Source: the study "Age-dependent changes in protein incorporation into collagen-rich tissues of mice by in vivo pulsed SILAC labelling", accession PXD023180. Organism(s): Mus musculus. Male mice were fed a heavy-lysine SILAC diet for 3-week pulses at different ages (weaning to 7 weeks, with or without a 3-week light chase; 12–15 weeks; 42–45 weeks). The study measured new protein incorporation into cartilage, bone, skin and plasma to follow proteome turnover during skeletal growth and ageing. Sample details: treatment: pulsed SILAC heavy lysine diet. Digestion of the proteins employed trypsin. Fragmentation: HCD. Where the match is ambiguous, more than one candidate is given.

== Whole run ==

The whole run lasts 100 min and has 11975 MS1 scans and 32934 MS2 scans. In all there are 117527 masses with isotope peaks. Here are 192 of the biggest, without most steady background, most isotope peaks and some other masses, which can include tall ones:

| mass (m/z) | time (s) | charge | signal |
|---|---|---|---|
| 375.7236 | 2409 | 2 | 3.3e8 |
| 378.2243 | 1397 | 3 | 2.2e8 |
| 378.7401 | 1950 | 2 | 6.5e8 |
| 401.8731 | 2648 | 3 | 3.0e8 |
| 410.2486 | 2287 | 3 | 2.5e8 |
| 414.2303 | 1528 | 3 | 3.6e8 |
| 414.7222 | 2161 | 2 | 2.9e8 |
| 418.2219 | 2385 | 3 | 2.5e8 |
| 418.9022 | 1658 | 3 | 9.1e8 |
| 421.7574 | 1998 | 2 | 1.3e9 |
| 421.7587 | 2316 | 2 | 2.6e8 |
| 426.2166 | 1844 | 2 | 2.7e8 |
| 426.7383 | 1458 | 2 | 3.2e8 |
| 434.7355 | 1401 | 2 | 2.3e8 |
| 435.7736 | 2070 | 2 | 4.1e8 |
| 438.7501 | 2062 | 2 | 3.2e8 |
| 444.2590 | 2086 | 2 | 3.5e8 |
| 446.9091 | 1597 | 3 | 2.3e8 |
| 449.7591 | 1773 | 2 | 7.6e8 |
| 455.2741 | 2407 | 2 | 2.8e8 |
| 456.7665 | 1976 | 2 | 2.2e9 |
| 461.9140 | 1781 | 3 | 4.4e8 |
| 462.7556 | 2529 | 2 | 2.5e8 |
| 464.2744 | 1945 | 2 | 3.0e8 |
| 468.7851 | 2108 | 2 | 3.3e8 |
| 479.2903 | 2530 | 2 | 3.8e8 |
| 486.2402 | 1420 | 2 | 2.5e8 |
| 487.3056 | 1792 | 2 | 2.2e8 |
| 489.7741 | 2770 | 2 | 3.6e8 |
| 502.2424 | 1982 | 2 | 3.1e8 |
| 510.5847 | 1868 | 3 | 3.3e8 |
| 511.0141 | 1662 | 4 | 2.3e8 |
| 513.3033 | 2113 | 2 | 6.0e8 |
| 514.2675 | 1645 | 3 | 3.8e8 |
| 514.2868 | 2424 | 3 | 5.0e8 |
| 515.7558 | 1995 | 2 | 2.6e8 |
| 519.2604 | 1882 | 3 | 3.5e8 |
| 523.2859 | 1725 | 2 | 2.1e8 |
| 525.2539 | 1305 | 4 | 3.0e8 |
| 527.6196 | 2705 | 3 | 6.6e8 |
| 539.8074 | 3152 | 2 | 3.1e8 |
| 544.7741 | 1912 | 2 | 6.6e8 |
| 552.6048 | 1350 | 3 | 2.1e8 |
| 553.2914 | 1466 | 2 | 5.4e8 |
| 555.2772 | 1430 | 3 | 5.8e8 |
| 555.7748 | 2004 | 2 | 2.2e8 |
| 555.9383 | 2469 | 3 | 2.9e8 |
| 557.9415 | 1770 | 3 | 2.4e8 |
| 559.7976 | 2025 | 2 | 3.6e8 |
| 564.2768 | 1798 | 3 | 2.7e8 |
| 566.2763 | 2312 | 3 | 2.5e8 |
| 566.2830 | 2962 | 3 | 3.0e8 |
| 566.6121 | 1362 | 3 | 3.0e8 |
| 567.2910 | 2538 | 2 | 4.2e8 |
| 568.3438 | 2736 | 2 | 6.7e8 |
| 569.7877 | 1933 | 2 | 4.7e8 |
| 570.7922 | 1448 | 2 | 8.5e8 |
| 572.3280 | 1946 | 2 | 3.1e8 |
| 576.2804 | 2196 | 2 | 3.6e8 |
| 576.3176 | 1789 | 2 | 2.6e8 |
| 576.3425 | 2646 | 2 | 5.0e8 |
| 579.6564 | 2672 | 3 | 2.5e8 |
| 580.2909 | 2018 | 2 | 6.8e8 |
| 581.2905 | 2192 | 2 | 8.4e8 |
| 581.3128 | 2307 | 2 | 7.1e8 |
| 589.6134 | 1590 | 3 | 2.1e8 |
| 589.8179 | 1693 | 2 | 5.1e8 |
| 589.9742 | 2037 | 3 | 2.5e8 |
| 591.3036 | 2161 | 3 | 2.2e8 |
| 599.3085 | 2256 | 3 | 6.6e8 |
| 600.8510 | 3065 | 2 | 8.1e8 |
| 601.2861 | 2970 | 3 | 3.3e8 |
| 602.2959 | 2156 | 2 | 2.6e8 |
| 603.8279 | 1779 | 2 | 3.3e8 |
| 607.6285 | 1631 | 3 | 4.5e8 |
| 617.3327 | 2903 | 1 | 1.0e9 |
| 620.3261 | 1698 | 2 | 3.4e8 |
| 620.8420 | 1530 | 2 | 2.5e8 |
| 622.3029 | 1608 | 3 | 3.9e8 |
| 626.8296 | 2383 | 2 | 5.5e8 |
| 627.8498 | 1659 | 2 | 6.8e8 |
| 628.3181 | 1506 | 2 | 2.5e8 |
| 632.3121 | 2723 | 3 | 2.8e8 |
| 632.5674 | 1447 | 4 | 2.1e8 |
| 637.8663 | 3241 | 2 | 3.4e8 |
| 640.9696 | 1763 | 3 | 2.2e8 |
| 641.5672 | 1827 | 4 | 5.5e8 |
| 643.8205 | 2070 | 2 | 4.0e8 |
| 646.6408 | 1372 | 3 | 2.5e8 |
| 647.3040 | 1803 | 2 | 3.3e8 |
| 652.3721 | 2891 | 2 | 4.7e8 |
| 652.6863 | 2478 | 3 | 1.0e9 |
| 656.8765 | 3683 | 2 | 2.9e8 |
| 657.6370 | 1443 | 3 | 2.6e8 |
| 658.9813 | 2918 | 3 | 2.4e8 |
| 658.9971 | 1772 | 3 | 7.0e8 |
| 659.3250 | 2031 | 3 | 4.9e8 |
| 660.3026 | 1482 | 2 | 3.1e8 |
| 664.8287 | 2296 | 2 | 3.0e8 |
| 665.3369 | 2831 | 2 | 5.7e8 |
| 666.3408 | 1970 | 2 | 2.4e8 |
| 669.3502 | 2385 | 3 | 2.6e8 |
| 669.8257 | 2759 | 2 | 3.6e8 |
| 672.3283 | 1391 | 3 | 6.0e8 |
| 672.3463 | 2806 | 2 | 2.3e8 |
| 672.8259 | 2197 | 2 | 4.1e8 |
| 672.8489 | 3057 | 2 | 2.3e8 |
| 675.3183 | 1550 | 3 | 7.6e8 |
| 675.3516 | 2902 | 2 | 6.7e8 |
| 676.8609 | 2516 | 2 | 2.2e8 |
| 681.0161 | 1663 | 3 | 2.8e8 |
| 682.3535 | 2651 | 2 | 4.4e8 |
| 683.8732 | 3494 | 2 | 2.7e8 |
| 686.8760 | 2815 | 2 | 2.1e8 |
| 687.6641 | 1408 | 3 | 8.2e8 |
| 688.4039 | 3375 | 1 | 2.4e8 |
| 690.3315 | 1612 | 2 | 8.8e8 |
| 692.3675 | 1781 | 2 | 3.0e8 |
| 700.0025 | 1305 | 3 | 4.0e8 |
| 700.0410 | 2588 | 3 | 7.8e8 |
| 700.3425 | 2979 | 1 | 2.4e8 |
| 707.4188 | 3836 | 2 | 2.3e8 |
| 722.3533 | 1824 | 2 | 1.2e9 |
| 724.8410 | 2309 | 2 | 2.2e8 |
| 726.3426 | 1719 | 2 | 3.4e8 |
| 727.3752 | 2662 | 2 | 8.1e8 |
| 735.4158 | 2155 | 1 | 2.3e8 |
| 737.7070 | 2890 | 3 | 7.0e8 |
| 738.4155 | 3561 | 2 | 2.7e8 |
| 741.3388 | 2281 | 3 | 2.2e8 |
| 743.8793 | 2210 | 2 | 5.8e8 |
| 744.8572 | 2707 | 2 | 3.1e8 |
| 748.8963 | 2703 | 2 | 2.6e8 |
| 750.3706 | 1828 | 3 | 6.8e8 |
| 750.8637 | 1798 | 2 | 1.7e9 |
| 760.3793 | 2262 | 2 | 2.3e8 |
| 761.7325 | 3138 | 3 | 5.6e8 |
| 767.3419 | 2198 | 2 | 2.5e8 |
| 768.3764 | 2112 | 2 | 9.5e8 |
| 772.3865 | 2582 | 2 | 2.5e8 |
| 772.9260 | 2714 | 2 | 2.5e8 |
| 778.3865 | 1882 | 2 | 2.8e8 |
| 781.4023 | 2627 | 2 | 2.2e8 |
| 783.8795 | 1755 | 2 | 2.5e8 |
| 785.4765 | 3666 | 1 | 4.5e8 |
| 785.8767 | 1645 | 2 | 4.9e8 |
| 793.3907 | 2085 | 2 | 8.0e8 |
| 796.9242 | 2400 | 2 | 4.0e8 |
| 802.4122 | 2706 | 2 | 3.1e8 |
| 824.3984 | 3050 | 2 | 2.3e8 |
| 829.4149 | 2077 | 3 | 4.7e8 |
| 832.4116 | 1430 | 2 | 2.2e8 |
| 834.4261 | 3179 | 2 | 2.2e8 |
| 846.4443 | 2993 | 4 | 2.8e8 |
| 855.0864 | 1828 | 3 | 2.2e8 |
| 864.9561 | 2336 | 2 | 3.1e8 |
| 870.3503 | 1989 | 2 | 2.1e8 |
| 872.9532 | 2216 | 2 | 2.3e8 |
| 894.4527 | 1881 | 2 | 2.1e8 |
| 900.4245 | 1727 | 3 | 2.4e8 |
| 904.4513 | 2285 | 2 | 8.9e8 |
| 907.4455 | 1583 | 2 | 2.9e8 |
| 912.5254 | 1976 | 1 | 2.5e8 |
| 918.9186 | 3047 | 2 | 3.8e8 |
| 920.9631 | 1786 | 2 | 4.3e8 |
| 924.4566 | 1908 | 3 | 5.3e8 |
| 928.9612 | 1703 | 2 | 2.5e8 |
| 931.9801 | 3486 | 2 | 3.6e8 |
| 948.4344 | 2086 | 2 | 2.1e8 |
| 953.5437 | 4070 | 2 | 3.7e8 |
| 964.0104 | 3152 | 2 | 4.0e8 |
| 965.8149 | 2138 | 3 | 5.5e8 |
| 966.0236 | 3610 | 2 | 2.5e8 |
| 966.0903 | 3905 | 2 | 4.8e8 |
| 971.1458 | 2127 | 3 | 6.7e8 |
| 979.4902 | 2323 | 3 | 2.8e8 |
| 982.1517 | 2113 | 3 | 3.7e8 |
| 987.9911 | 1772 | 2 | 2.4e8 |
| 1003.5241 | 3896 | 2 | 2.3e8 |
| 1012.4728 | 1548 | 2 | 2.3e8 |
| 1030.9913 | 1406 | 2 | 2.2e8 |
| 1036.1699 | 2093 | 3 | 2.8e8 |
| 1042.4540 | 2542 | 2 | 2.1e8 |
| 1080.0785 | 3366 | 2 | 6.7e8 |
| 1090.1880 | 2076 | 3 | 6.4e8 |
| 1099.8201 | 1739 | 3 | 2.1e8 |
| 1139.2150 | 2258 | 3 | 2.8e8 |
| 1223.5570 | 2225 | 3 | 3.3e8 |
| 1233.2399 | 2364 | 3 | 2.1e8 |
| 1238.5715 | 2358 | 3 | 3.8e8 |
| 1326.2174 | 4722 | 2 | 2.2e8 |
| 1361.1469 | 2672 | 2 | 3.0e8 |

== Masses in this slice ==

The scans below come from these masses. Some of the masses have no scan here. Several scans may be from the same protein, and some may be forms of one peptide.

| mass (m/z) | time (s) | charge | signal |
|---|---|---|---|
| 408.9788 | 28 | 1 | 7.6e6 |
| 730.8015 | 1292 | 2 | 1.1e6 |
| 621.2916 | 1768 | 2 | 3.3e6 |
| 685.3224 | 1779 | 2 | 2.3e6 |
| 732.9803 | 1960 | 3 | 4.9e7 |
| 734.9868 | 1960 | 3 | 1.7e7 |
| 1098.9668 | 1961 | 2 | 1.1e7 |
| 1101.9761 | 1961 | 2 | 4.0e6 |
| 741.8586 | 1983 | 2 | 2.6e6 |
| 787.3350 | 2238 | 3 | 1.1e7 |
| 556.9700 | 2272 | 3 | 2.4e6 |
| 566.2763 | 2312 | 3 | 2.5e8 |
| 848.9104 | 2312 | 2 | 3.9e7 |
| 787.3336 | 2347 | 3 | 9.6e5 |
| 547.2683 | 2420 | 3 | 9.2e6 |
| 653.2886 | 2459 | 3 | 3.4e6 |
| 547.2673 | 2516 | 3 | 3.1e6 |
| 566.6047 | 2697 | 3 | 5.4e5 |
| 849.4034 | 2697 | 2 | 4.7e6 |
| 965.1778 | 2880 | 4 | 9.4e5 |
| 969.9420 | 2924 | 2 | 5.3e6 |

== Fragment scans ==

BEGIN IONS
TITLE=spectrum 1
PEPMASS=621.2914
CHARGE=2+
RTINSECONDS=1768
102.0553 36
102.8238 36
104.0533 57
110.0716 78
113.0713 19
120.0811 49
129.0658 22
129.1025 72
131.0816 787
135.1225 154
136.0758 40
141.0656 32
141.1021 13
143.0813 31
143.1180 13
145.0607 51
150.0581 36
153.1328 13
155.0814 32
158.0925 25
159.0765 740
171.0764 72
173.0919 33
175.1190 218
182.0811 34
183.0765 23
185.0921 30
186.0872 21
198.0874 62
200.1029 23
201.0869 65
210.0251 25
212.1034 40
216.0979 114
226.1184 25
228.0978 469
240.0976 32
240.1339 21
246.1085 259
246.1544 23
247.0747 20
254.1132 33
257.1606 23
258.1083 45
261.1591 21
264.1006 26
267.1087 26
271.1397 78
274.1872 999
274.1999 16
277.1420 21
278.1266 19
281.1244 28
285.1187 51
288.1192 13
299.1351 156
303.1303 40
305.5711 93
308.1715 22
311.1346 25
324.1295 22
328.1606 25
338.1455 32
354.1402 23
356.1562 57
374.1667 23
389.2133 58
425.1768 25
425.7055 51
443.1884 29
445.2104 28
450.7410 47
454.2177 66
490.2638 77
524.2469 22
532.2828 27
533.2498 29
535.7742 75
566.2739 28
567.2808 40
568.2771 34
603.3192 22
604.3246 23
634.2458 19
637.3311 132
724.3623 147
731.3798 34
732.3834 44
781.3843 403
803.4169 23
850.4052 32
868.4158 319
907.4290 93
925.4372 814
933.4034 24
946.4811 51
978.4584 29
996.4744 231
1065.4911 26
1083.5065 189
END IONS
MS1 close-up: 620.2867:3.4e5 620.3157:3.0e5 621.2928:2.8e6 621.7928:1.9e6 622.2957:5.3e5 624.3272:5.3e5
Peptide call: SASAGSGSFTDVR
Est. probability: 99%
Source protein: Fibronectin (Fn1, P11276)
Peak assignments:
120.0811,imm. F
129.0658,int(AG)
131.0816,a2
141.0656,b2-H2O
145.0607,int(GS)
158.0925,y1-NH3
159.0765,b2
175.1190,y1
198.0874,int(SAG-H2O)
216.0979,int(SAG)
228.0978,b3-H2O
246.1085,b3
257.1606,y2-NH3
274.1872,y2
299.1351,b4-H2O
303.1303,int(SAGS)
356.1562,b5-H2O
374.1667,b5
389.2133,y3
425.7055,y8-H2O 2+
443.1884,b6-H2O
454.2177,y9-H2O 2+
490.2638,y4
533.2498,y11-H2O 2+
637.3311,y5
724.3623,y6
781.3843,y7
850.4052,y8-H2O
868.4158,y8
907.4290,y9-H2O
925.4372,y9
978.4584,y10-H2O
996.4744,y10
1065.4911,y11-H2O
1083.5065,y11

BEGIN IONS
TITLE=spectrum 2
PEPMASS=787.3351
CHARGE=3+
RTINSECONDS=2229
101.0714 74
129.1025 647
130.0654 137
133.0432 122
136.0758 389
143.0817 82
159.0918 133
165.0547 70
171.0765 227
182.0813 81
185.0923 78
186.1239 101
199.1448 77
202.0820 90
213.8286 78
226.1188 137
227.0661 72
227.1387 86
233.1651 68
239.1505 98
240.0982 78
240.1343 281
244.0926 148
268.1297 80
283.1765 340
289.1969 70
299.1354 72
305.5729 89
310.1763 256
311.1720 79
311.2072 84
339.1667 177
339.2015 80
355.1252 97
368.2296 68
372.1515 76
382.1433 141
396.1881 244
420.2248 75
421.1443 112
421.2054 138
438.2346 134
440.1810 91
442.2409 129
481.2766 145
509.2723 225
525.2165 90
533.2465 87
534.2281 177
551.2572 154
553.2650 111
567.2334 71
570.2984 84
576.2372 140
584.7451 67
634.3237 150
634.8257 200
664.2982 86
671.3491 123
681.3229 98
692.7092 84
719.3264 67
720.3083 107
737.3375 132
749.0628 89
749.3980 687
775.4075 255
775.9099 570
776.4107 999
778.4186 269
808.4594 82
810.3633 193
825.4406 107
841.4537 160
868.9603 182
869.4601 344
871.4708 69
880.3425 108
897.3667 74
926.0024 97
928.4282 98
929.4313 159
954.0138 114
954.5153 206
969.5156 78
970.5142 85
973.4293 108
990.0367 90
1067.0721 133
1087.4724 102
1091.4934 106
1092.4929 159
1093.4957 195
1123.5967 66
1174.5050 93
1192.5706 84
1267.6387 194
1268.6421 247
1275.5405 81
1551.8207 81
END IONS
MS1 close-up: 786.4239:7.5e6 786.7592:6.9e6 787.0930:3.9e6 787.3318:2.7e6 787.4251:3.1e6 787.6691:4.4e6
Peptide call: QDGHLWC(+57.02)STTSNYEQDQKY
Est. probability: 99%
Source protein: Fibronectin (Fn1, P11276)
Peak assignments:
101.0714,a1
133.0432,imm. C(cam)
136.0758,imm. Y
159.0918,imm. W
182.0813,y1
227.0661,b2-NH3
244.0926,b2
268.1297,y4-H2O 2+
310.1763,y2
372.1515,int(QDQ)
420.2248,y3-H2O
421.1443,b4-NH3
421.2054,y3-NH3
438.2346,y3
440.1810,b7-H2O 2+
533.2465,b5-H2O
534.2281,b5-NH3
551.2572,b5
553.2650,y4
584.7451,b10-H2O 2+
664.2982,y5-NH3
681.3229,y5
719.3264,b6-H2O
720.3083,b6-NH3
737.3375,b6
810.3633,y6
880.3425,b7-NH3
897.3667,b7
973.4293,y7
1087.4724,y8
1174.5050,y9
1275.5405,y10

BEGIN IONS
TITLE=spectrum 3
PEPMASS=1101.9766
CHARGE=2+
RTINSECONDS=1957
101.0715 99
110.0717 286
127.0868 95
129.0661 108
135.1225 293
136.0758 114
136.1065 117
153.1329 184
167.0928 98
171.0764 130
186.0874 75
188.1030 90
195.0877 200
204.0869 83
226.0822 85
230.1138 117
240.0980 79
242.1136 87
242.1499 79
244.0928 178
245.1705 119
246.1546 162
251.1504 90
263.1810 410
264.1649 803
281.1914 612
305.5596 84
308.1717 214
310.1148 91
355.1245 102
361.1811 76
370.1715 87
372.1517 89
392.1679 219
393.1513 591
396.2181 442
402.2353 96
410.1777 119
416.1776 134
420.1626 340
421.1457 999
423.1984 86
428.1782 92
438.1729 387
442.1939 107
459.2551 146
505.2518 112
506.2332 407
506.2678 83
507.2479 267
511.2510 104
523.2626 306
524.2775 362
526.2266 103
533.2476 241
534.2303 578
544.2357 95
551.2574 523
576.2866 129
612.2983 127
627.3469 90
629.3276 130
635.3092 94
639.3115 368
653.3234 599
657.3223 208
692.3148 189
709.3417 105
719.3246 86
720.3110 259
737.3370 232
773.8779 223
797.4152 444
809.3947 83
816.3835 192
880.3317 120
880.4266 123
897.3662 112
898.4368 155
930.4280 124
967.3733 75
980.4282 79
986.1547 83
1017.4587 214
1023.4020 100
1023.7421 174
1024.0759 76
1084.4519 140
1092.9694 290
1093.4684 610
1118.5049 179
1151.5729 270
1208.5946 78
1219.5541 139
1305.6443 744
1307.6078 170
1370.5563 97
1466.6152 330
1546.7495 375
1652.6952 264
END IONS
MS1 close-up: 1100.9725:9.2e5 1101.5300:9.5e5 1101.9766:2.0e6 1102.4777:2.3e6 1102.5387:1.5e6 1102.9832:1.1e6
Against scan 2, this peptide measures about 157.04 Da lighter. The peaks in common include scan 2's b2, b5, b6 and b7. Shifted by that mass: scan 2's y2 to 153.1329 (y1 here), y3 to 281.1914 (y2 here), y4 to 396.2181 (y3 here), y5 to 524.2775 (y4 here), y6 to 653.3234 (y5 here).
Peptide call: QDGHLWC(+57.02)STTSNYEQDQK(+6.02)
Est. probability: 99%
Source protein: Fibronectin (Fn1, P11276)
Peak assignments:
101.0715,a1
110.0717,imm. H
135.1225,y1-H2O
136.0758,imm. Y
136.1065,y1-NH3
153.1329,y1
167.0928,int(GH-CO)
195.0877,int(GH)
226.0822,b2-H2O
244.0928,b2
251.1504,int(HL)
263.1810,y2-H2O
264.1649,y2-NH3
281.1914,y2
308.1717,int(GHL)
310.1148,int(DGH)
372.1517,int(QDQ)
396.2181,y3
410.1777,a4
420.1626,b4-H2O
421.1457,b4-NH3
423.1984,int(DGHL)
438.1729,b4
506.2678,y4-H2O
507.2479,y4-NH3
523.2626,a5
524.2775,y4
533.2476,b5-H2O
534.2303,b5-NH3
551.2574,b5
635.3092,y5-H2O
653.3234,y5
709.3417,a6
719.3246,b6-H2O
720.3110,b6-NH3
737.3370,b6
816.3835,y6
897.3662,b7
930.4280,y7
967.3733,b8-NH3
980.4282,y16 2+
1017.4587,y8
1092.9694,precursor-H2O 2+
1093.4684,precursor-NH3 2+
1118.5049,y9
1219.5541,y10
1466.6152,y12
1652.6952,y13

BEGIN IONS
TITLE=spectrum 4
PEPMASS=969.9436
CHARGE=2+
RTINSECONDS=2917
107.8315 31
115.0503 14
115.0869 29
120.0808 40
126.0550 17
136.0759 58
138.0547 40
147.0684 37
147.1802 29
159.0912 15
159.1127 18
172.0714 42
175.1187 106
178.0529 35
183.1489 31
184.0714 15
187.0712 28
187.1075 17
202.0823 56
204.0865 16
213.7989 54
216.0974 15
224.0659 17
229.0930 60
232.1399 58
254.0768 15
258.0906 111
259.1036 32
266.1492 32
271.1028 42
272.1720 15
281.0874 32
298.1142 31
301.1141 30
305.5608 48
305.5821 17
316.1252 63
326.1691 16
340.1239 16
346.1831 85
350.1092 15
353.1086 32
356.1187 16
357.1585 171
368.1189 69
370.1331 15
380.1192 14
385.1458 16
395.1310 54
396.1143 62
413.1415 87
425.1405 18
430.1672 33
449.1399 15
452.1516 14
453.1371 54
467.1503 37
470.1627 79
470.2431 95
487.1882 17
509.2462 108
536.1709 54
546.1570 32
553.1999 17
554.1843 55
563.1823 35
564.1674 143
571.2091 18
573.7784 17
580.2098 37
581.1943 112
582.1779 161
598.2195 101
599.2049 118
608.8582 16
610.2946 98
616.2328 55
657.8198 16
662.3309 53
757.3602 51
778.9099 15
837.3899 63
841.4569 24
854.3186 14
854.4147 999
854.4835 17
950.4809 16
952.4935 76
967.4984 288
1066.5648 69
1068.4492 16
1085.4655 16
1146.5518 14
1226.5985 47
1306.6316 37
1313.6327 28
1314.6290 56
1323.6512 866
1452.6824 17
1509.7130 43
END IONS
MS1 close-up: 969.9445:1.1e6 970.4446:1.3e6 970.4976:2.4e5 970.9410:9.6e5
Peptide call: GGNSNGEPC(+57.02)VLPFTYNGR
Est. probability: 99%
Source protein: Fibronectin (Fn1, P11276)
Peak assignments:
115.0503,b2
120.0808,imm. F
136.0759,imm. Y
172.0714,int(GN)
175.1187,y1
184.0714,int(NS-H2O)
187.0712,int(GE)
202.0823,int(NS)
229.0930,b3
232.1399,y2
258.0906,int(PC(+57.02))
259.1036,int(GNS)
298.1142,b4-H2O
301.1141,int(NGE)
316.1252,b4
346.1831,y3
357.1585,int(PC(+57.02)V)
413.1415,b5-NH3
430.1672,b5
470.1627,b6-NH3
470.2431,int(PC(+57.02)VL)
487.1882,b6
509.2462,y4
598.2195,b7-H2O
599.2049,b7-NH3
610.2946,y5
616.2328,b7
662.3309,y11 2+
757.3602,y6
837.3899,y7-NH3
854.4147,y7
950.4809,y8-NH3
967.4984,y8
1066.5648,y9
1068.4492,b11-NH3
1085.4655,b11
1226.5985,y10
1306.6316,y11-NH3
1323.6512,y11
1452.6824,y12
1509.7130,y13

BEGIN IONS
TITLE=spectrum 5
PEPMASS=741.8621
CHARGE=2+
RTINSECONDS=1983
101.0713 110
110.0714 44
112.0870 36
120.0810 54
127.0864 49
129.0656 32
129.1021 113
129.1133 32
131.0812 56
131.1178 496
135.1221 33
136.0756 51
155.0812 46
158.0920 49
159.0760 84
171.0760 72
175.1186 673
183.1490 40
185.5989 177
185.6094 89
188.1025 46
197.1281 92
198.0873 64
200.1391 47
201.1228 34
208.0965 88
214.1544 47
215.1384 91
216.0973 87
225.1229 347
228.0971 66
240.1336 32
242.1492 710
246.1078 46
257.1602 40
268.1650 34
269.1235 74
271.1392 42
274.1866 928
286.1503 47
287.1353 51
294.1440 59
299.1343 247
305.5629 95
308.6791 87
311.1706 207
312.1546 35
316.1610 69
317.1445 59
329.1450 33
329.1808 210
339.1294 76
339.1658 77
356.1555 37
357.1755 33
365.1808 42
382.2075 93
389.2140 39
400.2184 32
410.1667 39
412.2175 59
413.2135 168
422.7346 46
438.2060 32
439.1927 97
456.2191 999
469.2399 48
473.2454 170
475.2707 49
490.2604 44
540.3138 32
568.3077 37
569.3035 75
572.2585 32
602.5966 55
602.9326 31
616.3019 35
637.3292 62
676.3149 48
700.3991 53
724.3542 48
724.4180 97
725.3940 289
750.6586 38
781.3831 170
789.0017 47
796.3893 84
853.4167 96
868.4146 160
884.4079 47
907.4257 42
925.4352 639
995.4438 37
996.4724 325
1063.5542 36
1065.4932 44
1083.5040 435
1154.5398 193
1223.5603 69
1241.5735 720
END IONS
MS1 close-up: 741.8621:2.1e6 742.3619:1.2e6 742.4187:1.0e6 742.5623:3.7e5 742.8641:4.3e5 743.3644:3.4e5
Relative to scan 1, the neutral mass is about 241.14 Da heavier. The peaks in common include that scan's y4, y5, y6, y7, y8, y9, y10 and y11. Shifted by that mass: scan 1's b2 to 400.2184 (b4 here).
Peptide call: LQSASAGSGSFTDVR
Est. probability: 99%
Source protein: Fibronectin (Fn1, P11276)
Peak assignments:
101.0713,imm. Q
112.0870,imm. R-NH3
120.0810,imm. F
129.0656,int(AG)
129.1133,imm. R
131.0812,int(SA-CO)
158.0920,y1-NH3
159.0760,int(SA)
175.1186,y1
188.1025,int(QS-CO)
198.0873,int(QS-H2O)
214.1544,a2
216.0973,int(QS)
225.1229,b2-NH3
228.0971,int(SAS-H2O)
242.1492,b2
246.1078,int(SAS)
257.1602,y2-NH3
269.1235,int(QSA-H2O)
274.1866,y2
287.1353,int(QSA)
311.1706,b3-H2O
312.1546,b3-NH3
317.1445,int(SASA)
329.1808,b3
382.2075,b4-H2O
389.2140,y3
400.2184,b4
469.2399,b5-H2O
490.2604,y4
637.3292,y5
676.3149,y14-H2O 2+
724.3542,y6
781.3831,y7
868.4146,y8
907.4257,y9-H2O
925.4352,y9
996.4724,y10
1065.4932,y11-H2O
1083.5040,y11
1154.5398,y12
1223.5603,y13-H2O
1241.5735,y13

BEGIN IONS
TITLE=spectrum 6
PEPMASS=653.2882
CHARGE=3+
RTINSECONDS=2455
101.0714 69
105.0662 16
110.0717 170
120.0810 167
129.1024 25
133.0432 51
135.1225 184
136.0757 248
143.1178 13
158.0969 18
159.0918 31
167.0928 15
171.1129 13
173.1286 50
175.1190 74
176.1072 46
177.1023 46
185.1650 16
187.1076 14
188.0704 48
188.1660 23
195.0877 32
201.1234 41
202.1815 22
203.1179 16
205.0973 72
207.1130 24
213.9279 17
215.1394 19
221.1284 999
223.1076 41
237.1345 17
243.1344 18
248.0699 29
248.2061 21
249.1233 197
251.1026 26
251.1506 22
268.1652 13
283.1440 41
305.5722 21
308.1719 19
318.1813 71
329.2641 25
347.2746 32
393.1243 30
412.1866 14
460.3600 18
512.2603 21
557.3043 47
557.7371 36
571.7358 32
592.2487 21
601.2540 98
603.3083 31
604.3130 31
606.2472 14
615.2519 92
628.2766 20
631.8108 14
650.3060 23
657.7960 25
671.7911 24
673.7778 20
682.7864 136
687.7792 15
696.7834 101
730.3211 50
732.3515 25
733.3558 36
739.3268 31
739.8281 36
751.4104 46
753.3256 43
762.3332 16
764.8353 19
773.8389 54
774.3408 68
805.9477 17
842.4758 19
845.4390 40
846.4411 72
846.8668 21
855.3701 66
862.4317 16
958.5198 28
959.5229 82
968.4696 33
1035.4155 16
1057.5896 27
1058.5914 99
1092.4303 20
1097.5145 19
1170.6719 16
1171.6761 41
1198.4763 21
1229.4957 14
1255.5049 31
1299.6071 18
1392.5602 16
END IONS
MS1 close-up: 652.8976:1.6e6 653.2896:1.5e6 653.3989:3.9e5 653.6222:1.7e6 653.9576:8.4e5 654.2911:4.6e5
Peptide call: TFYSC(+57.02)TTEGRQDGHLW
Est. probability: 99%
Source protein: Fibronectin (Fn1, P11276)
Peak assignments:
101.0714,imm. Q
110.0717,imm. H
120.0810,imm. F
133.0432,imm. C(cam)
136.0757,imm. Y
159.0918,imm. W
167.0928,int(GH-CO)
195.0877,int(GH)
205.0973,y1
221.1284,a2
223.1076,int(YS-CO)
248.0699,int(SC(+57.02))
249.1233,b2
251.1026,int(YS)
251.1506,int(HL)
308.1719,int(GHL)
318.1813,y2
412.1866,b3
512.2603,y4
650.3060,y11 2+
730.3211,y12 2+
764.8353,y13-H2O 2+
773.8389,y13 2+
774.3408,y13 2+ isotope
855.3701,y14 2+
968.4696,y8
1097.5145,y9
1299.6071,y11

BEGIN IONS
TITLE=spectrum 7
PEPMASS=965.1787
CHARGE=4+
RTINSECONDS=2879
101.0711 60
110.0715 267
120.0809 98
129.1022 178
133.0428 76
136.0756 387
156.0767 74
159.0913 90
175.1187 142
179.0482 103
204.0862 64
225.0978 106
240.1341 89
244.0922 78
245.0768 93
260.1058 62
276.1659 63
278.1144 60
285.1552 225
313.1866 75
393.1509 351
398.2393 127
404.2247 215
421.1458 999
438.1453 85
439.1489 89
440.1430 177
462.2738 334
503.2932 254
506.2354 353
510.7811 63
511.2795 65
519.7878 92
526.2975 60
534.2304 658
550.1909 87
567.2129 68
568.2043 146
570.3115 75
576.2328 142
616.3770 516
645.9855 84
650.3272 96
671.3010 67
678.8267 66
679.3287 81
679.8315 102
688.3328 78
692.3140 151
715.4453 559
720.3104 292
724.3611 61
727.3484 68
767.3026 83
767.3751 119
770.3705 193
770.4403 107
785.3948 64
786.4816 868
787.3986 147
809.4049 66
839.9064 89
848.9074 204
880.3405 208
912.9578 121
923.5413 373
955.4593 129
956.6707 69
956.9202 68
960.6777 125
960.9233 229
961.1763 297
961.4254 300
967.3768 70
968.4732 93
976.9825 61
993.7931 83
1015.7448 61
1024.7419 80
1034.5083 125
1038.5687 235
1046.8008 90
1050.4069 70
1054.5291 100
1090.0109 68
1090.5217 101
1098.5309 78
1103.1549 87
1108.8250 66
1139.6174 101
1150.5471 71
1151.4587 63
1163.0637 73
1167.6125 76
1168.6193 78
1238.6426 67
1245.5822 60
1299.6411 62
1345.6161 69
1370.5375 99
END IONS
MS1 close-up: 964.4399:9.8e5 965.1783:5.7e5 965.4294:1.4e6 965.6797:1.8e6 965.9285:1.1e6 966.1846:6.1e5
Peptide call: (-17.03)-QDGHLWC(+57.02)STTSNYEQDQKYSFC(+57.02)TDHAVLVQTR
Est. probability: 99%
Source protein: Fibronectin (Fn1, P11276)
Peak assignments:
101.0711,imm. Q
110.0715,imm. H
120.0809,imm. F
133.0428,imm. C(cam)
136.0756,imm. Y
159.0913,imm. W
175.1187,y1
244.0922,int(QD)
276.1659,y2
278.1144,int(NY)
393.1509,a4
404.2247,y3
421.1458,b4
462.2738,y8 2+
503.2932,y4
506.2354,a5
510.7811,y9-H2O 2+
511.2795,y9-NH3 2+
519.7878,y9 2+
534.2304,b5
570.3115,y10 2+
576.2328,b10-H2O 2+
616.3770,y5
650.3272,y11 2+
692.3140,a6
715.4453,y6
720.3104,b6
767.3026,b13 2+
767.3751,y13 2+
786.4816,y7
839.9064,y14-H2O 2+
848.9074,y14 2+
880.3405,b7
912.9578,y15 2+
923.5413,y8
960.6777,precursor-H2O 4+
960.9233,precursor-NH3 4+
961.1763,precursor-NH3 4+ isotope
961.4254,precursor-NH3 4+ 2nd isotope
967.3768,b8
968.4732,y16-NH3 2+
976.9825,y16 2+
1024.7419,b25 3+
1038.5687,y9
1046.8008,y26 3+
1050.4069,b9-H2O
1090.0109,y18-NH3 2+
1090.5217,y18-NH3 2+ isotope
1098.5309,y18 2+
1108.8250,y27 3+
1139.6174,y10
1151.4587,b10-H2O
1299.6411,y11
1370.5375,b12

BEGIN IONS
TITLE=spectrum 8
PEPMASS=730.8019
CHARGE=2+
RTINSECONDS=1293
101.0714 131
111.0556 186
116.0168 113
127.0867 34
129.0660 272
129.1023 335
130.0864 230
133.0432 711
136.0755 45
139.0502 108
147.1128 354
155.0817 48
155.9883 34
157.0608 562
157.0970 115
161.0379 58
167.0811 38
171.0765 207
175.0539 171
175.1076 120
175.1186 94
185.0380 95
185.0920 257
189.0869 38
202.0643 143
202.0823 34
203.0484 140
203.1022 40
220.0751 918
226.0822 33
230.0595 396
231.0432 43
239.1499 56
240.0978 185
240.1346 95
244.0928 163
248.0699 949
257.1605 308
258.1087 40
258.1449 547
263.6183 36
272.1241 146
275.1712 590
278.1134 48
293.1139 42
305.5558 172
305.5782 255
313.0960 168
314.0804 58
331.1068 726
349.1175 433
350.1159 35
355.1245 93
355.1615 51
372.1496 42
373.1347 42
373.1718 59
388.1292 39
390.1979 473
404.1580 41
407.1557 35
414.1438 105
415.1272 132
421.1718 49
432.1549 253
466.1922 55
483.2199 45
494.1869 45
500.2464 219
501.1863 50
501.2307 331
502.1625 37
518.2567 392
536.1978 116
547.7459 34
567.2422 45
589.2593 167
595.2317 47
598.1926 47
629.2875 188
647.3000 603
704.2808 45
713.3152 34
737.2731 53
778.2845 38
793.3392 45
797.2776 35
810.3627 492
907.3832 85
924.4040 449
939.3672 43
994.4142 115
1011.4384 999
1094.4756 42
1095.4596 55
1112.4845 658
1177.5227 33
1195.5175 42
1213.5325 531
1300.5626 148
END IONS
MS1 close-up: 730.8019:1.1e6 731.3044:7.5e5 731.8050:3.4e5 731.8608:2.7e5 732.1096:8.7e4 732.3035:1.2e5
Peptide call: C(+57.02)STTSNYEQDQK
Est. probability: 99%
Source protein: Fibronectin (Fn1, P11276)
Peak assignments:
101.0714,imm. Q
129.1023,y1-H2O
130.0864,y1-NH3
133.0432,a1
136.0755,imm. Y
147.1128,y1
171.0765,int(ST-H2O)
175.1076,int(TT-CO)
185.0920,int(TT-H2O)
189.0869,int(ST)
202.0823,int(SN)
203.1022,int(TT)
220.0751,a2
230.0595,b2-H2O
240.0978,int(EQ-H2O)
244.0928,int(QD)
248.0699,b2
257.1605,y2-H2O
258.1087,int(EQ)
258.1449,y2-NH3
275.1712,y2
278.1134,int(NY)
293.1139,int(YE)
331.1068,b3-H2O
349.1175,b3
355.1245,int(EQD-H2O)
372.1496,int(QDQ)
373.1347,int(EQD)
373.1718,y3-NH3
390.1979,y3
407.1557,int(NYE)
421.1718,int(YEQ)
432.1549,b4-H2O
466.1922,int(TSNY)
494.1869,int(SNYE)
500.2464,y4-H2O
501.2307,y4-NH3
518.2567,y4
536.1978,int(YEQD)
547.7459,y9-H2O 2+
629.2875,y5-H2O
647.3000,y5
793.3392,y6-NH3
797.2776,b7-NH3
810.3627,y6
907.3832,y7-NH3
924.4040,y7
994.4142,y8-NH3
1011.4384,y8
1094.4756,y9-H2O
1095.4596,y9-NH3
1112.4845,y9
1195.5175,y10-H2O
1213.5325,y10
1300.5626,y11

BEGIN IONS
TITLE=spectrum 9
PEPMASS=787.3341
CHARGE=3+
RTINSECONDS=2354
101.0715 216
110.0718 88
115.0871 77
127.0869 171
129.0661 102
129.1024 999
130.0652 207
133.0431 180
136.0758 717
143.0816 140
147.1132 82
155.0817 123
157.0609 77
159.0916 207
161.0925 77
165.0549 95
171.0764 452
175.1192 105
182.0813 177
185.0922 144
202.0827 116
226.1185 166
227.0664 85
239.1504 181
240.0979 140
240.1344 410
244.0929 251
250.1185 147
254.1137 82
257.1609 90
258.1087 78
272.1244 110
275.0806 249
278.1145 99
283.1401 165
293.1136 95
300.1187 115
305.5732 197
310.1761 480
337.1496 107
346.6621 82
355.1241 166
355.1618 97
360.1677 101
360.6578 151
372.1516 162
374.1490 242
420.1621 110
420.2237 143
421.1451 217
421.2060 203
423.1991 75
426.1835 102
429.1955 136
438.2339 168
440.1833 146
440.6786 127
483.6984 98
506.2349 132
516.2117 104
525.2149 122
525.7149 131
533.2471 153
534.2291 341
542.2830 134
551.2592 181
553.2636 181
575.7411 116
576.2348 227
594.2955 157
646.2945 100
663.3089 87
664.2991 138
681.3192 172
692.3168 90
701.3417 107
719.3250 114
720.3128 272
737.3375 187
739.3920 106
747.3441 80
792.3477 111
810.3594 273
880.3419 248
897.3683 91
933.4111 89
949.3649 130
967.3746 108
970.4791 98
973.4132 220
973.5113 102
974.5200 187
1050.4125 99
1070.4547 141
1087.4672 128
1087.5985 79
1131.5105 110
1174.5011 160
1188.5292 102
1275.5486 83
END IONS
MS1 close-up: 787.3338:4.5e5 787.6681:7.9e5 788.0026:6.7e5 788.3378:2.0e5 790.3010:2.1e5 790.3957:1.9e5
The same precursor as scan 2, but 2 min later. Shared peaks include that scan's y2, y3, y4, y5, y6, y8, y9 and y10.
Peptide call: QDGHLWC(+57.02)STTSNYEQDQKY
Est. probability: 99%
Source protein: Fibronectin (Fn1, P11276)
Peak assignments:
101.0715,a1
110.0718,imm. H
133.0431,imm. C(cam)
136.0758,imm. Y
159.0916,imm. W
182.0813,y1
202.0827,int(SN)
227.0664,b2-NH3
240.0979,int(EQ-H2O)
244.0929,b2
250.1185,int(NY-CO)
257.1609,int(QK)
258.1087,int(EQ)
278.1145,int(NY)
293.1136,int(YE)
310.1761,y2
360.1677,b6-H2O 2+
360.6578,b6-NH3 2+
372.1516,int(QDQ)
420.1621,b4-H2O
420.2237,y3-H2O
421.1451,b4-NH3
421.2060,y3-NH3
423.1991,int(DGHL)
438.2339,y3
440.1833,b7-H2O 2+
440.6786,b7-NH3 2+
483.6984,b8-H2O 2+
533.2471,b5-H2O
534.2291,b5-NH3
551.2592,b5
553.2636,y4
663.3089,y5-H2O
664.2991,y5-NH3
681.3192,y5
719.3250,b6-H2O
720.3128,b6-NH3
737.3375,b6
792.3477,y6-H2O
810.3594,y6
880.3419,b7-NH3
897.3683,b7
967.3746,b8-NH3
1087.4672,y8
1174.5011,y9
1275.5486,y10

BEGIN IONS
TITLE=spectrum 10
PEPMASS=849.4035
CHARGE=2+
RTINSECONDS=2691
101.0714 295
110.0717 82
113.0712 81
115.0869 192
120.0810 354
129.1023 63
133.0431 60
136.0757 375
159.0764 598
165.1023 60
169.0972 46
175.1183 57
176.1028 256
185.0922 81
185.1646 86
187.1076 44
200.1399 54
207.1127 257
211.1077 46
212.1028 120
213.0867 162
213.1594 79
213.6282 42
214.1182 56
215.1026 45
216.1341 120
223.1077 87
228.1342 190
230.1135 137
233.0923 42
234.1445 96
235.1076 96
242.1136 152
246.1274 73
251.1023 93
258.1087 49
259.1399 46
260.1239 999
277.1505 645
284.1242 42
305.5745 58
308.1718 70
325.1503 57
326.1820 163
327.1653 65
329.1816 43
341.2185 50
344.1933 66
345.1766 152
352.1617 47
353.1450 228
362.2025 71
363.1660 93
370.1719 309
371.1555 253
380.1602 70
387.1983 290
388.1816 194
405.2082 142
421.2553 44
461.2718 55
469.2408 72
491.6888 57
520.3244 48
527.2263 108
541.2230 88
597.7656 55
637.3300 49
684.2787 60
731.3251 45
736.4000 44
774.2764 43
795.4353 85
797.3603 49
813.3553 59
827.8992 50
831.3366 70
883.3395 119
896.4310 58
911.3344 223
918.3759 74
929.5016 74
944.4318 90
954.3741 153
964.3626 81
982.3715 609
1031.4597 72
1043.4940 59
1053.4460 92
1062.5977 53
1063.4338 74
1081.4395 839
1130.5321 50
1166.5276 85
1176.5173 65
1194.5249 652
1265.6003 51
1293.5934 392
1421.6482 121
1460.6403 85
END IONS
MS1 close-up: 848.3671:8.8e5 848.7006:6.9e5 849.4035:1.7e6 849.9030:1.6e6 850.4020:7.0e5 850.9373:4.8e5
Peptide call: YSFC(+57.02)TDHAVLVQTR(+0.98)
Est. probability: 90%
Source protein: Fibronectin (Fn1, P11276)
Peak assignments:
101.0714,imm. Q
110.0717,imm. H
120.0810,imm. F
133.0431,imm. C(cam)
136.0757,imm. Y
159.0764,y1-NH3
176.1028,y1
185.1646,int(VL-CO)
200.1399,int(VQ-CO)
207.1127,int(SF-CO)
212.1028,int(QT-H2O)
213.1594,int(VL)
223.1077,a2
228.1342,int(VQ)
230.1135,int(QT)
233.0923,b2-H2O
235.1076,int(SF)
251.1023,b2
259.1399,y2-H2O
260.1239,y2-NH3
277.1505,y2
308.1718,int(HAV)
329.1816,int(VQT)
341.2185,int(LVQ)
370.1719,a3
380.1602,b3-H2O
387.1983,y3-H2O
388.1816,y3-NH3
405.2082,y3
421.2553,int(HAVL)
491.6888,b8 2+
541.2230,b9 2+
597.7656,b10 2+
774.2764,b6
883.3395,a7
911.3344,b7
954.3741,a8
964.3626,b8-H2O
982.3715,b8
1053.4460,a9
1063.4338,b9-H2O
1081.4395,b9
1166.5276,a10
1176.5173,b10-H2O
1194.5249,b10
1265.6003,a11
1293.5934,b11
1421.6482,b12

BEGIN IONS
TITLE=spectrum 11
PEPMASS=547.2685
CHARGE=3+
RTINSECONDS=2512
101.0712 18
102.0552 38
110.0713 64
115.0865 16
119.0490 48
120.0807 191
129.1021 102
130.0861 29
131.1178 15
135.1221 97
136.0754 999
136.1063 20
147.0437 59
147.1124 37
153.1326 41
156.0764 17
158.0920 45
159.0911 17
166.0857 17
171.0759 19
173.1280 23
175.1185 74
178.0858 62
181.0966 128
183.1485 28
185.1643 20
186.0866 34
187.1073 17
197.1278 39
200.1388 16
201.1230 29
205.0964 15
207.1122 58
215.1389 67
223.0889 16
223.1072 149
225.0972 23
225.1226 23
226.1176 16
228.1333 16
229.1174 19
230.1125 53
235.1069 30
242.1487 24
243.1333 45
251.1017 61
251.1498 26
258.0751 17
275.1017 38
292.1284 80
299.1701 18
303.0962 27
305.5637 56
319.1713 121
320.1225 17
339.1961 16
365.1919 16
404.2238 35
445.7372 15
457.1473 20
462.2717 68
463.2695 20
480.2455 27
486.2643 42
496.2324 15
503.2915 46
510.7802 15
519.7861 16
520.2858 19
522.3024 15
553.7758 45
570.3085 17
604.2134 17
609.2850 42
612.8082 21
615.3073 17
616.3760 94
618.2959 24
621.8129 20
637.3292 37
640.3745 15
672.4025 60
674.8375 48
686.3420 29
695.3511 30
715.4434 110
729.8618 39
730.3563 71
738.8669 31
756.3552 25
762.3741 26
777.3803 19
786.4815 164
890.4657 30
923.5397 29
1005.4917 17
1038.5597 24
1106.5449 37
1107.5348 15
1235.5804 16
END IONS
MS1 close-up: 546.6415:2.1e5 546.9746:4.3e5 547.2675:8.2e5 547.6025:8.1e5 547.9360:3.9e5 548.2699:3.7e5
Relative to scan 7, the neutral mass is about 2217.90 Da lighter. The peaks in common include that scan's y5, y6, y7, y8, y8 2+, y9, y9 2+ and y10 2+.
Peptide call: YSFCTDHAVLVQTR
Est. probability: 99%
Source protein: Fibronectin (Fn1, P11276)
Peak assignments:
101.0712,imm. Q
110.0713,imm. H
120.0807,imm. F
136.0754,imm. Y
158.0920,y1-NH3
175.1185,y1
200.1388,int(VQ-CO)
207.1122,int(SF-CO)
223.1072,a2
228.1333,int(VQ)
230.1125,int(QT)
235.1069,int(SF)
251.1017,b2
404.2238,y3
457.1473,int(CTDH)
462.2717,y8 2+
486.2643,y4-NH3
503.2915,y4
510.7802,y9-H2O 2+
519.7861,y9 2+
520.2858,y9 2+ isotope
570.3085,y10 2+
612.8082,y11-H2O 2+
616.3760,y5
621.8129,y11 2+
686.3420,y12-H2O 2+
695.3511,y12 2+
715.4434,y6
729.8618,y13-H2O 2+
730.3563,y13-NH3 2+
738.8669,y13 2+
786.4815,y7
923.5397,y8
1038.5597,y9

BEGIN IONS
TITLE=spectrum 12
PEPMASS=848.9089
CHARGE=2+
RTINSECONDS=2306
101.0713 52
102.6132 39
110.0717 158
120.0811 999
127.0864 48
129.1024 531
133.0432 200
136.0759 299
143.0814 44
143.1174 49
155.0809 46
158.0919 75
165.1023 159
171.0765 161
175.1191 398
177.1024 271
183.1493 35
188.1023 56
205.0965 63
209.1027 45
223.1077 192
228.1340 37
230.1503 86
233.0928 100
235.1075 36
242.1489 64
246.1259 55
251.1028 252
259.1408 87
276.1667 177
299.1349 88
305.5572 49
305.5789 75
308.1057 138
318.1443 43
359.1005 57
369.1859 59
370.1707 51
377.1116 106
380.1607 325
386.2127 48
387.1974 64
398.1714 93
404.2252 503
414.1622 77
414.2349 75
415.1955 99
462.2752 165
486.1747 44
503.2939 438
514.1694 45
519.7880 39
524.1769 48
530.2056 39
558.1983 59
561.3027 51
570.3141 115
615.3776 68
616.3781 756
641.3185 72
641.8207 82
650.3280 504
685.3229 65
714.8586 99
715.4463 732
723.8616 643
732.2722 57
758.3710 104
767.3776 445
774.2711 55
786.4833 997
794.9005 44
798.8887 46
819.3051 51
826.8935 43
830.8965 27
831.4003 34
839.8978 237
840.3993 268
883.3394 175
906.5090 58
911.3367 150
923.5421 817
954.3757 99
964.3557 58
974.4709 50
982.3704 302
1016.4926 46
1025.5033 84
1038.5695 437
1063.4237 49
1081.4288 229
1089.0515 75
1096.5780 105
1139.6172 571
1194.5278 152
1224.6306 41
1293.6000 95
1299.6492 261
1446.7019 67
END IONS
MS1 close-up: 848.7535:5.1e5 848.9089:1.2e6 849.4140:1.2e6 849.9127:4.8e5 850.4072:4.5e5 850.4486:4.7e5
Relative to scan 11, this peptide measures about 57.02 Da heavier. The peaks in common include scan 11's y5, y6, y7, y8, y8 2+, y9, y9 2+ and y10 2+. Shifted by that mass, divided by the ion's charge: that scan's y11 2+ to 650.3280, y12 2+ to 723.8616, y13 2+ to 767.3776.
Peptide call: YSFC(+57.02)TDHAVLVQTR
Est. probability: 99%
Source protein: Fibronectin (Fn1, P11276)
Peak assignments:
101.0713,imm. Q
110.0717,imm. H
120.0811,imm. F
133.0432,imm. C(cam)
136.0759,imm. Y
158.0919,y1-NH3
175.1191,y1
209.1027,int(HA)
223.1077,a2
228.1340,int(VQ)
233.0928,b2-H2O
235.1075,int(SF)
251.1028,b2
259.1408,y2-NH3
276.1667,y2
308.1057,int(FC(+57.02))
359.1005,int(C(+57.02)TD-H2O)
377.1116,int(C(+57.02)TD)
380.1607,b3-H2O
386.2127,y3-H2O
387.1974,y3-NH3
398.1714,b3
404.2252,y3
462.2752,y8 2+
503.2939,y4
514.1694,int(C(+57.02)TDH)
519.7880,y9 2+
530.2056,a4
558.1983,b4
561.3027,y10-H2O 2+
570.3141,y10 2+
616.3781,y5
641.3185,y11-H2O 2+
641.8207,y11-NH3 2+
650.3280,y11 2+
714.8586,y12-H2O 2+
715.4463,y6
723.8616,y12 2+
758.3710,y13-H2O 2+
767.3776,y13 2+
774.2711,b6
786.4833,y7
839.8978,precursor-H2O 2+
840.3993,precursor-NH3 2+
883.3394,a7
906.5090,y8-NH3
911.3367,b7
923.5421,y8
954.3757,a8
964.3557,b8-H2O
982.3704,b8
1038.5695,y9
1063.4237,b9-H2O
1139.6172,y10
1194.5278,b10
1293.6000,b11
1299.6492,y11

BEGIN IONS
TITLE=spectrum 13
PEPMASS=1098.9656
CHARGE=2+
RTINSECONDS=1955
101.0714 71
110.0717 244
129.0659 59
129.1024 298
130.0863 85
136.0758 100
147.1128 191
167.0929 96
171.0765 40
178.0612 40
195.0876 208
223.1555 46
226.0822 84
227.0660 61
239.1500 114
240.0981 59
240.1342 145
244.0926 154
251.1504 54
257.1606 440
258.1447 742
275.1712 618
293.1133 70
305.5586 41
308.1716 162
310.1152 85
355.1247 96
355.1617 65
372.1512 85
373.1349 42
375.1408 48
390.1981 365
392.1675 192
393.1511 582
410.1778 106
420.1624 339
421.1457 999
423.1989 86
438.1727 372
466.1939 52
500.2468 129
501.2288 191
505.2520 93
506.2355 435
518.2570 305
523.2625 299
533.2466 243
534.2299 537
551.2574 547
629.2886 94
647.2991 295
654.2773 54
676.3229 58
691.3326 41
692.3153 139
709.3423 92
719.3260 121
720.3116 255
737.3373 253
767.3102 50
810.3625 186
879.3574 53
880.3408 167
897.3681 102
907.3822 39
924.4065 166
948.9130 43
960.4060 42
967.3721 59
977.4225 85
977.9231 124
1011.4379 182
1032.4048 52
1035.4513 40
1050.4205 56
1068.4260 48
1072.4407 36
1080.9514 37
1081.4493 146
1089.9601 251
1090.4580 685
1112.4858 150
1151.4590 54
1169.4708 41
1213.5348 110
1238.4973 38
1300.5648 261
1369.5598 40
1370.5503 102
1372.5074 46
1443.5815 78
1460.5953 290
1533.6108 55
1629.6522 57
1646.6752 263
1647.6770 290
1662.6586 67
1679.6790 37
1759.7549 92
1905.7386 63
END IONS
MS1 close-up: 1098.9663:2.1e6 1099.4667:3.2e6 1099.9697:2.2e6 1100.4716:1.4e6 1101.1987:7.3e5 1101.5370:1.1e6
Compared with scan 3, the neutral mass is about 6.02 Da lighter. Recurring here: scan 3's b2, b4, b5, b6 and b7. Shifted by that mass: that scan's y1 to 147.1128, y2 to 275.1712, y3 to 390.1981, y4 to 518.2570, y5 to 647.2991.
Peptide call: QDGHLWC(+57.02)STTSNYEQDQK
Est. probability: 99%
Source protein: Fibronectin (Fn1, P11276)
Peak assignments:
101.0714,a1
110.0717,imm. H
129.1024,y1-H2O
130.0863,y1-NH3
136.0758,imm. Y
147.1128,y1
167.0929,int(GH-CO)
195.0876,int(GH)
223.1555,int(HL-CO)
226.0822,b2-H2O
227.0660,b2-NH3
244.0926,b2
251.1504,int(HL)
257.1606,y2-H2O
258.1447,y2-NH3
275.1712,y2
293.1133,int(YE)
308.1716,int(GHL)
310.1152,int(DGH)
355.1247,int(EQD-H2O)
372.1512,int(QDQ)
373.1349,int(EQD)
390.1981,y3
410.1778,a4
420.1624,b4-H2O
421.1457,b4-NH3
423.1989,int(DGHL)
438.1727,b4
466.1939,int(TSNY)
500.2468,y4-H2O
501.2288,y4-NH3
518.2570,y4
523.2625,a5
533.2466,b5-H2O
534.2299,b5-NH3
551.2574,b5
629.2886,y5-H2O
647.2991,y5
709.3423,a6
719.3260,b6-H2O
720.3116,b6-NH3
737.3373,b6
767.3102,b13-NH3 2+
810.3625,y6
879.3574,b7-H2O
880.3408,b7-NH3
897.3681,b7
907.3822,y7-NH3
924.4065,y7
948.9130,y15 2+
967.3721,b8-NH3
977.4225,y16 2+
977.9231,y16 2+ isotope
1011.4379,y8
1068.4260,b9-NH3
1089.9601,precursor-H2O 2+
1090.4580,precursor-NH3 2+
1112.4858,y9
1169.4708,b10-NH3
1213.5348,y10
1300.5648,y11
1369.5598,b12-H2O
1370.5503,b12-NH3
1443.5815,y12-NH3
1460.5953,y12
1533.6108,b13-NH3
1629.6522,y13-NH3
1646.6752,y13
1647.6770,y13 isotope
1662.6586,b14-NH3
1679.6790,b14
1759.7549,y14
1905.7386,b16-NH3

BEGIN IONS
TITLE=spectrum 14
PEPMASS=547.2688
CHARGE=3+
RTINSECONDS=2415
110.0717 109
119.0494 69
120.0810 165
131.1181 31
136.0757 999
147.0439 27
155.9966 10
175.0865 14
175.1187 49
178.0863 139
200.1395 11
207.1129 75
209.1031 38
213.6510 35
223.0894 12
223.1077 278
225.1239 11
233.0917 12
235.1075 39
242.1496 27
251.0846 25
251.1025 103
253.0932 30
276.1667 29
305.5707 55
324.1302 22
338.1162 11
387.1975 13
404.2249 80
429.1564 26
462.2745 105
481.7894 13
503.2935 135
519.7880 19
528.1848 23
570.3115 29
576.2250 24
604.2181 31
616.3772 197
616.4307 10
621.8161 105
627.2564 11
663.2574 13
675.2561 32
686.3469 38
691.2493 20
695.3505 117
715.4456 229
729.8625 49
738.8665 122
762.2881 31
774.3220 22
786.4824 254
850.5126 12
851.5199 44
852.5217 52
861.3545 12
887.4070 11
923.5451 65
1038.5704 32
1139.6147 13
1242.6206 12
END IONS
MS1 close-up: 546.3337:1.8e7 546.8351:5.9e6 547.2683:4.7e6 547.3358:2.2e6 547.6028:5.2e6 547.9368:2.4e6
The same precursor as scan 11, but 2 min earlier. The peaks in common include scan 11's y8, y8 2+, y9, y9 2+, y10 2+, y11 2+, y12 2+ and y13 2+.
Peptide call: YSFCTDHAVLVQTR
Est. probability: 99%
Source protein: Fibronectin (Fn1, P11276)
Peak assignments:
110.0717,imm. H
120.0810,imm. F
136.0757,imm. Y
175.1187,y1
207.1129,int(SF-CO)
209.1031,int(HA)
223.0894,int(FC-CO)
223.1077,a2
233.0917,b2-H2O
235.1075,int(SF)
251.0846,int(FC)
251.1025,b2
253.0932,int(DH)
276.1667,y2
324.1302,int(DHA)
338.1162,int(SFC)
387.1975,y3-NH3
404.2249,y3
462.2745,y8 2+
503.2935,y4
519.7880,y9 2+
570.3115,y10 2+
616.3772,y5
621.8161,y11 2+
686.3469,y12-H2O 2+
695.3505,y12 2+
715.4456,y6
729.8625,y13-H2O 2+
738.8665,y13 2+
786.4824,y7
923.5451,y8
1038.5704,y9
1139.6147,y10
1242.6206,y11

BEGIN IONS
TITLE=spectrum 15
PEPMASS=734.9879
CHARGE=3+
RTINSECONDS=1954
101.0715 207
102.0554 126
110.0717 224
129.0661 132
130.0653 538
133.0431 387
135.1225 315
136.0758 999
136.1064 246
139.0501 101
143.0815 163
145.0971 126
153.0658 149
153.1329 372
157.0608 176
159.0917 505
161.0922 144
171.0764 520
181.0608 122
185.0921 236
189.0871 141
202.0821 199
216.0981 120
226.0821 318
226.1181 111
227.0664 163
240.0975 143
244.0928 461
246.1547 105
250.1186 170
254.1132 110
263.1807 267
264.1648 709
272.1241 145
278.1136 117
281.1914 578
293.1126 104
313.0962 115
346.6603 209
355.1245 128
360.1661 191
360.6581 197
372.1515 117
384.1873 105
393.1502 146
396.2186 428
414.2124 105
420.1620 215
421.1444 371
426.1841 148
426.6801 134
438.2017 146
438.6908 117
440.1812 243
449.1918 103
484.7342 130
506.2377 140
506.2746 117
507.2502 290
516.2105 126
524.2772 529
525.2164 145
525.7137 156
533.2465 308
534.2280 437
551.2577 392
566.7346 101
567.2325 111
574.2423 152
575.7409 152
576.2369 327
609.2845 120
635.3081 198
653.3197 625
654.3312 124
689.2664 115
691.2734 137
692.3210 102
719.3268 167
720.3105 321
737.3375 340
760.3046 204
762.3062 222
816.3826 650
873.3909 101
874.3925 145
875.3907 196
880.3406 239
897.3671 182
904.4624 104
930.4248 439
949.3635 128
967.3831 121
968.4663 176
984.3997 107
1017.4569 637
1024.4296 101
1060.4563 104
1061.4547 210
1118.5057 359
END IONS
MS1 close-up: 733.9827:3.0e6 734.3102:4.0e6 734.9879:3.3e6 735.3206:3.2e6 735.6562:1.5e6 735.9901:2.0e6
Same neutral mass as scan 3, in a different charge state and at about the same time. Shared peaks include that scan's y2, y3, y4, y5, y6, y7, y8 and y9.
Peptide call: QDGHLWC(+57.02)STTSNYEQDQK(+6.02)
Est. probability: 99%
Source protein: Fibronectin (Fn1, P11276)
Peak assignments:
101.0715,a1
102.0554,imm. E
110.0717,imm. H
133.0431,imm. C(cam)
135.1225,y1-H2O
136.0758,imm. Y
136.1064,y1-NH3
153.1329,y1
159.0917,imm. W
161.0922,int(ST-CO)
171.0764,int(ST-H2O)
189.0871,int(ST)
202.0821,int(SN)
216.0981,a2
226.0821,b2-H2O
227.0664,b2-NH3
244.0928,b2
250.1186,int(NY-CO)
263.1807,y2-H2O
264.1648,y2-NH3
278.1136,int(NY)
281.1914,y2
293.1126,int(YE)
360.1661,b6-H2O 2+
360.6581,b6-NH3 2+
372.1515,int(QDQ)
396.2186,y3
420.1620,b4-H2O
421.1444,b4-NH3
440.1812,b7-H2O 2+
449.1918,b7 2+
507.2502,y4-NH3
524.2772,y4
533.2465,b5-H2O
534.2280,b5-NH3
551.2577,b5
635.3081,y5-H2O
653.3197,y5
719.3268,b6-H2O
720.3105,b6-NH3
737.3375,b6
816.3826,y6
874.3925,y14-H2O 2+
880.3406,b7-NH3
897.3671,b7
930.4248,y7
984.3997,b8
1017.4569,y8
1118.5057,y9

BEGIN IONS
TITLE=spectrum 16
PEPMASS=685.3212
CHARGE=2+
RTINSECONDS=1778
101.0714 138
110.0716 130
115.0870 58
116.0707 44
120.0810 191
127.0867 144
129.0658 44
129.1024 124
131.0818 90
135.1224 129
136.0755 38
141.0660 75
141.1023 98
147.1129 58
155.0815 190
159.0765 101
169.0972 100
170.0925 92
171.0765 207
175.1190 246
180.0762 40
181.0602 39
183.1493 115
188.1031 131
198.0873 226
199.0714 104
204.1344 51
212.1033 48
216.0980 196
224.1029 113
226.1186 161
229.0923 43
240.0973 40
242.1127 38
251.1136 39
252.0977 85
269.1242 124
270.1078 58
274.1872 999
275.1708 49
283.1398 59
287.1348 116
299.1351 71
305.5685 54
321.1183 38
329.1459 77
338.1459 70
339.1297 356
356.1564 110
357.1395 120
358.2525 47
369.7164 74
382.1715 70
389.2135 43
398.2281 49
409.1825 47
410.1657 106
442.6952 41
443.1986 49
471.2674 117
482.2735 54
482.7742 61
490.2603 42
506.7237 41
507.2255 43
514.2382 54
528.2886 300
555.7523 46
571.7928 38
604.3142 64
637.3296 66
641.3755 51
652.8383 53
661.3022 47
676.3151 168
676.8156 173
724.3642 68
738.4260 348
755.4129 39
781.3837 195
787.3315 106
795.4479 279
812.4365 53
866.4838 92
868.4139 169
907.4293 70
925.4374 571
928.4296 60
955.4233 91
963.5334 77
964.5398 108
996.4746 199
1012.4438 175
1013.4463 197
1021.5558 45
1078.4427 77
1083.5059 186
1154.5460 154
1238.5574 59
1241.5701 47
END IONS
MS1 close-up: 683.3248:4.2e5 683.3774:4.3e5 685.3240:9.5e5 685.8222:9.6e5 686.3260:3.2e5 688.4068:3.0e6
Against scan 5, the neutral mass is about 113.08 Da lighter. Shared peaks include that scan's y6, y7, y8, y9, y10, y11, y12 and y13. Shifted by that mass: scan 5's b3 to 216.0980 (b2 here), b4 to 287.1348 (b3 here).
Peptide call: QSASAGSGSFTDVR
Est. probability: 99%
Source protein: Fibronectin (Fn1, P11276)
Peak assignments:
101.0714,a1
120.0810,imm. F
129.0658,int(AG)
131.0818,int(SA-CO)
141.0660,int(SA-H2O)
159.0765,int(SA)
175.1190,y1
188.1031,a2
198.0873,b2-H2O
199.0714,b2-NH3
216.0980,b2
269.1242,b3-H2O
270.1078,b3-NH3
274.1872,y2
287.1348,b3
356.1564,b4-H2O
357.1395,b4-NH3
389.2135,y3
490.2603,y4
637.3296,y5
676.3151,precursor-H2O 2+
676.8156,precursor-H2O 2+ isotope
724.3642,y6
781.3837,y7
868.4139,y8
907.4293,y9-H2O
925.4374,y9
996.4746,y10
1078.4427,b12-H2O
1083.5059,y11
1154.5460,y12
1241.5701,y13

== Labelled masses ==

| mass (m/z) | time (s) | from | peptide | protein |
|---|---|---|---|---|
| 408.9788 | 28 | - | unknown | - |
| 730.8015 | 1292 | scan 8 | C(+57.02)STTSNYEQDQK | Fn1 |
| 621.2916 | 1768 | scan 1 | SASAGSGSFTDVR | Fn1 |
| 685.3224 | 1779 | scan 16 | QSASAGSGSFTDVR | Fn1 |
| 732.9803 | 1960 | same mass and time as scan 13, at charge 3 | QDGHLWC(+57.02)STTSNYEQDQK | Fn1 |
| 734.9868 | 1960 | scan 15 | QDGHLWC(+57.02)STTSNYEQDQK(+6.02) | Fn1 |
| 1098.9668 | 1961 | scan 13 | QDGHLWC(+57.02)STTSNYEQDQK | Fn1 |
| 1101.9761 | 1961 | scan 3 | QDGHLWC(+57.02)STTSNYEQDQK(+6.02) | Fn1 |
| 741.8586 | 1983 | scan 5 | LQSASAGSGSFTDVR | Fn1 |
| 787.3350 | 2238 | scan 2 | QDGHLWC(+57.02)STTSNYEQDQKY | Fn1 |
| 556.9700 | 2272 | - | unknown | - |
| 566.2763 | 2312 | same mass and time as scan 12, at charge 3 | YSFC(+57.02)TDHAVLVQTR | Fn1 |
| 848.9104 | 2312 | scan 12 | YSFC(+57.02)TDHAVLVQTR | Fn1 |
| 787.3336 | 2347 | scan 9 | QDGHLWC(+57.02)STTSNYEQDQKY | Fn1 |
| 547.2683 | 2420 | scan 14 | YSFCTDHAVLVQTR | Fn1 |
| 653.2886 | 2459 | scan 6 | TFYSC(+57.02)TTEGRQDGHLW | Fn1 |
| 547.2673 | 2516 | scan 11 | YSFCTDHAVLVQTR | Fn1 |
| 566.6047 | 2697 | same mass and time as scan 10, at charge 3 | YSFC(+57.02)TDHAVLVQTR(+0.98) | Fn1 |
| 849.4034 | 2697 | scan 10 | YSFC(+57.02)TDHAVLVQTR(+0.98) | Fn1 |
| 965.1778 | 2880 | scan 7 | (-17.03)-QDGHLWC(+57.02)STTSNYEQDQKYSFC(+57.02)TDHAVLVQTR | Fn1 |
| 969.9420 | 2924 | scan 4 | GGNSNGEPC(+57.02)VLPFTYNGR | Fn1 |

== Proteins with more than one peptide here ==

- Scans 1, 2, 3, 4, 5, 6, 7, 8, 9, 10, 11, 12, 13, 14, 15 and 16: 10 peptides of Fibronectin (Fn1, P11276). These scans cover residues 276-290 and 352-411 of its 2477 residues.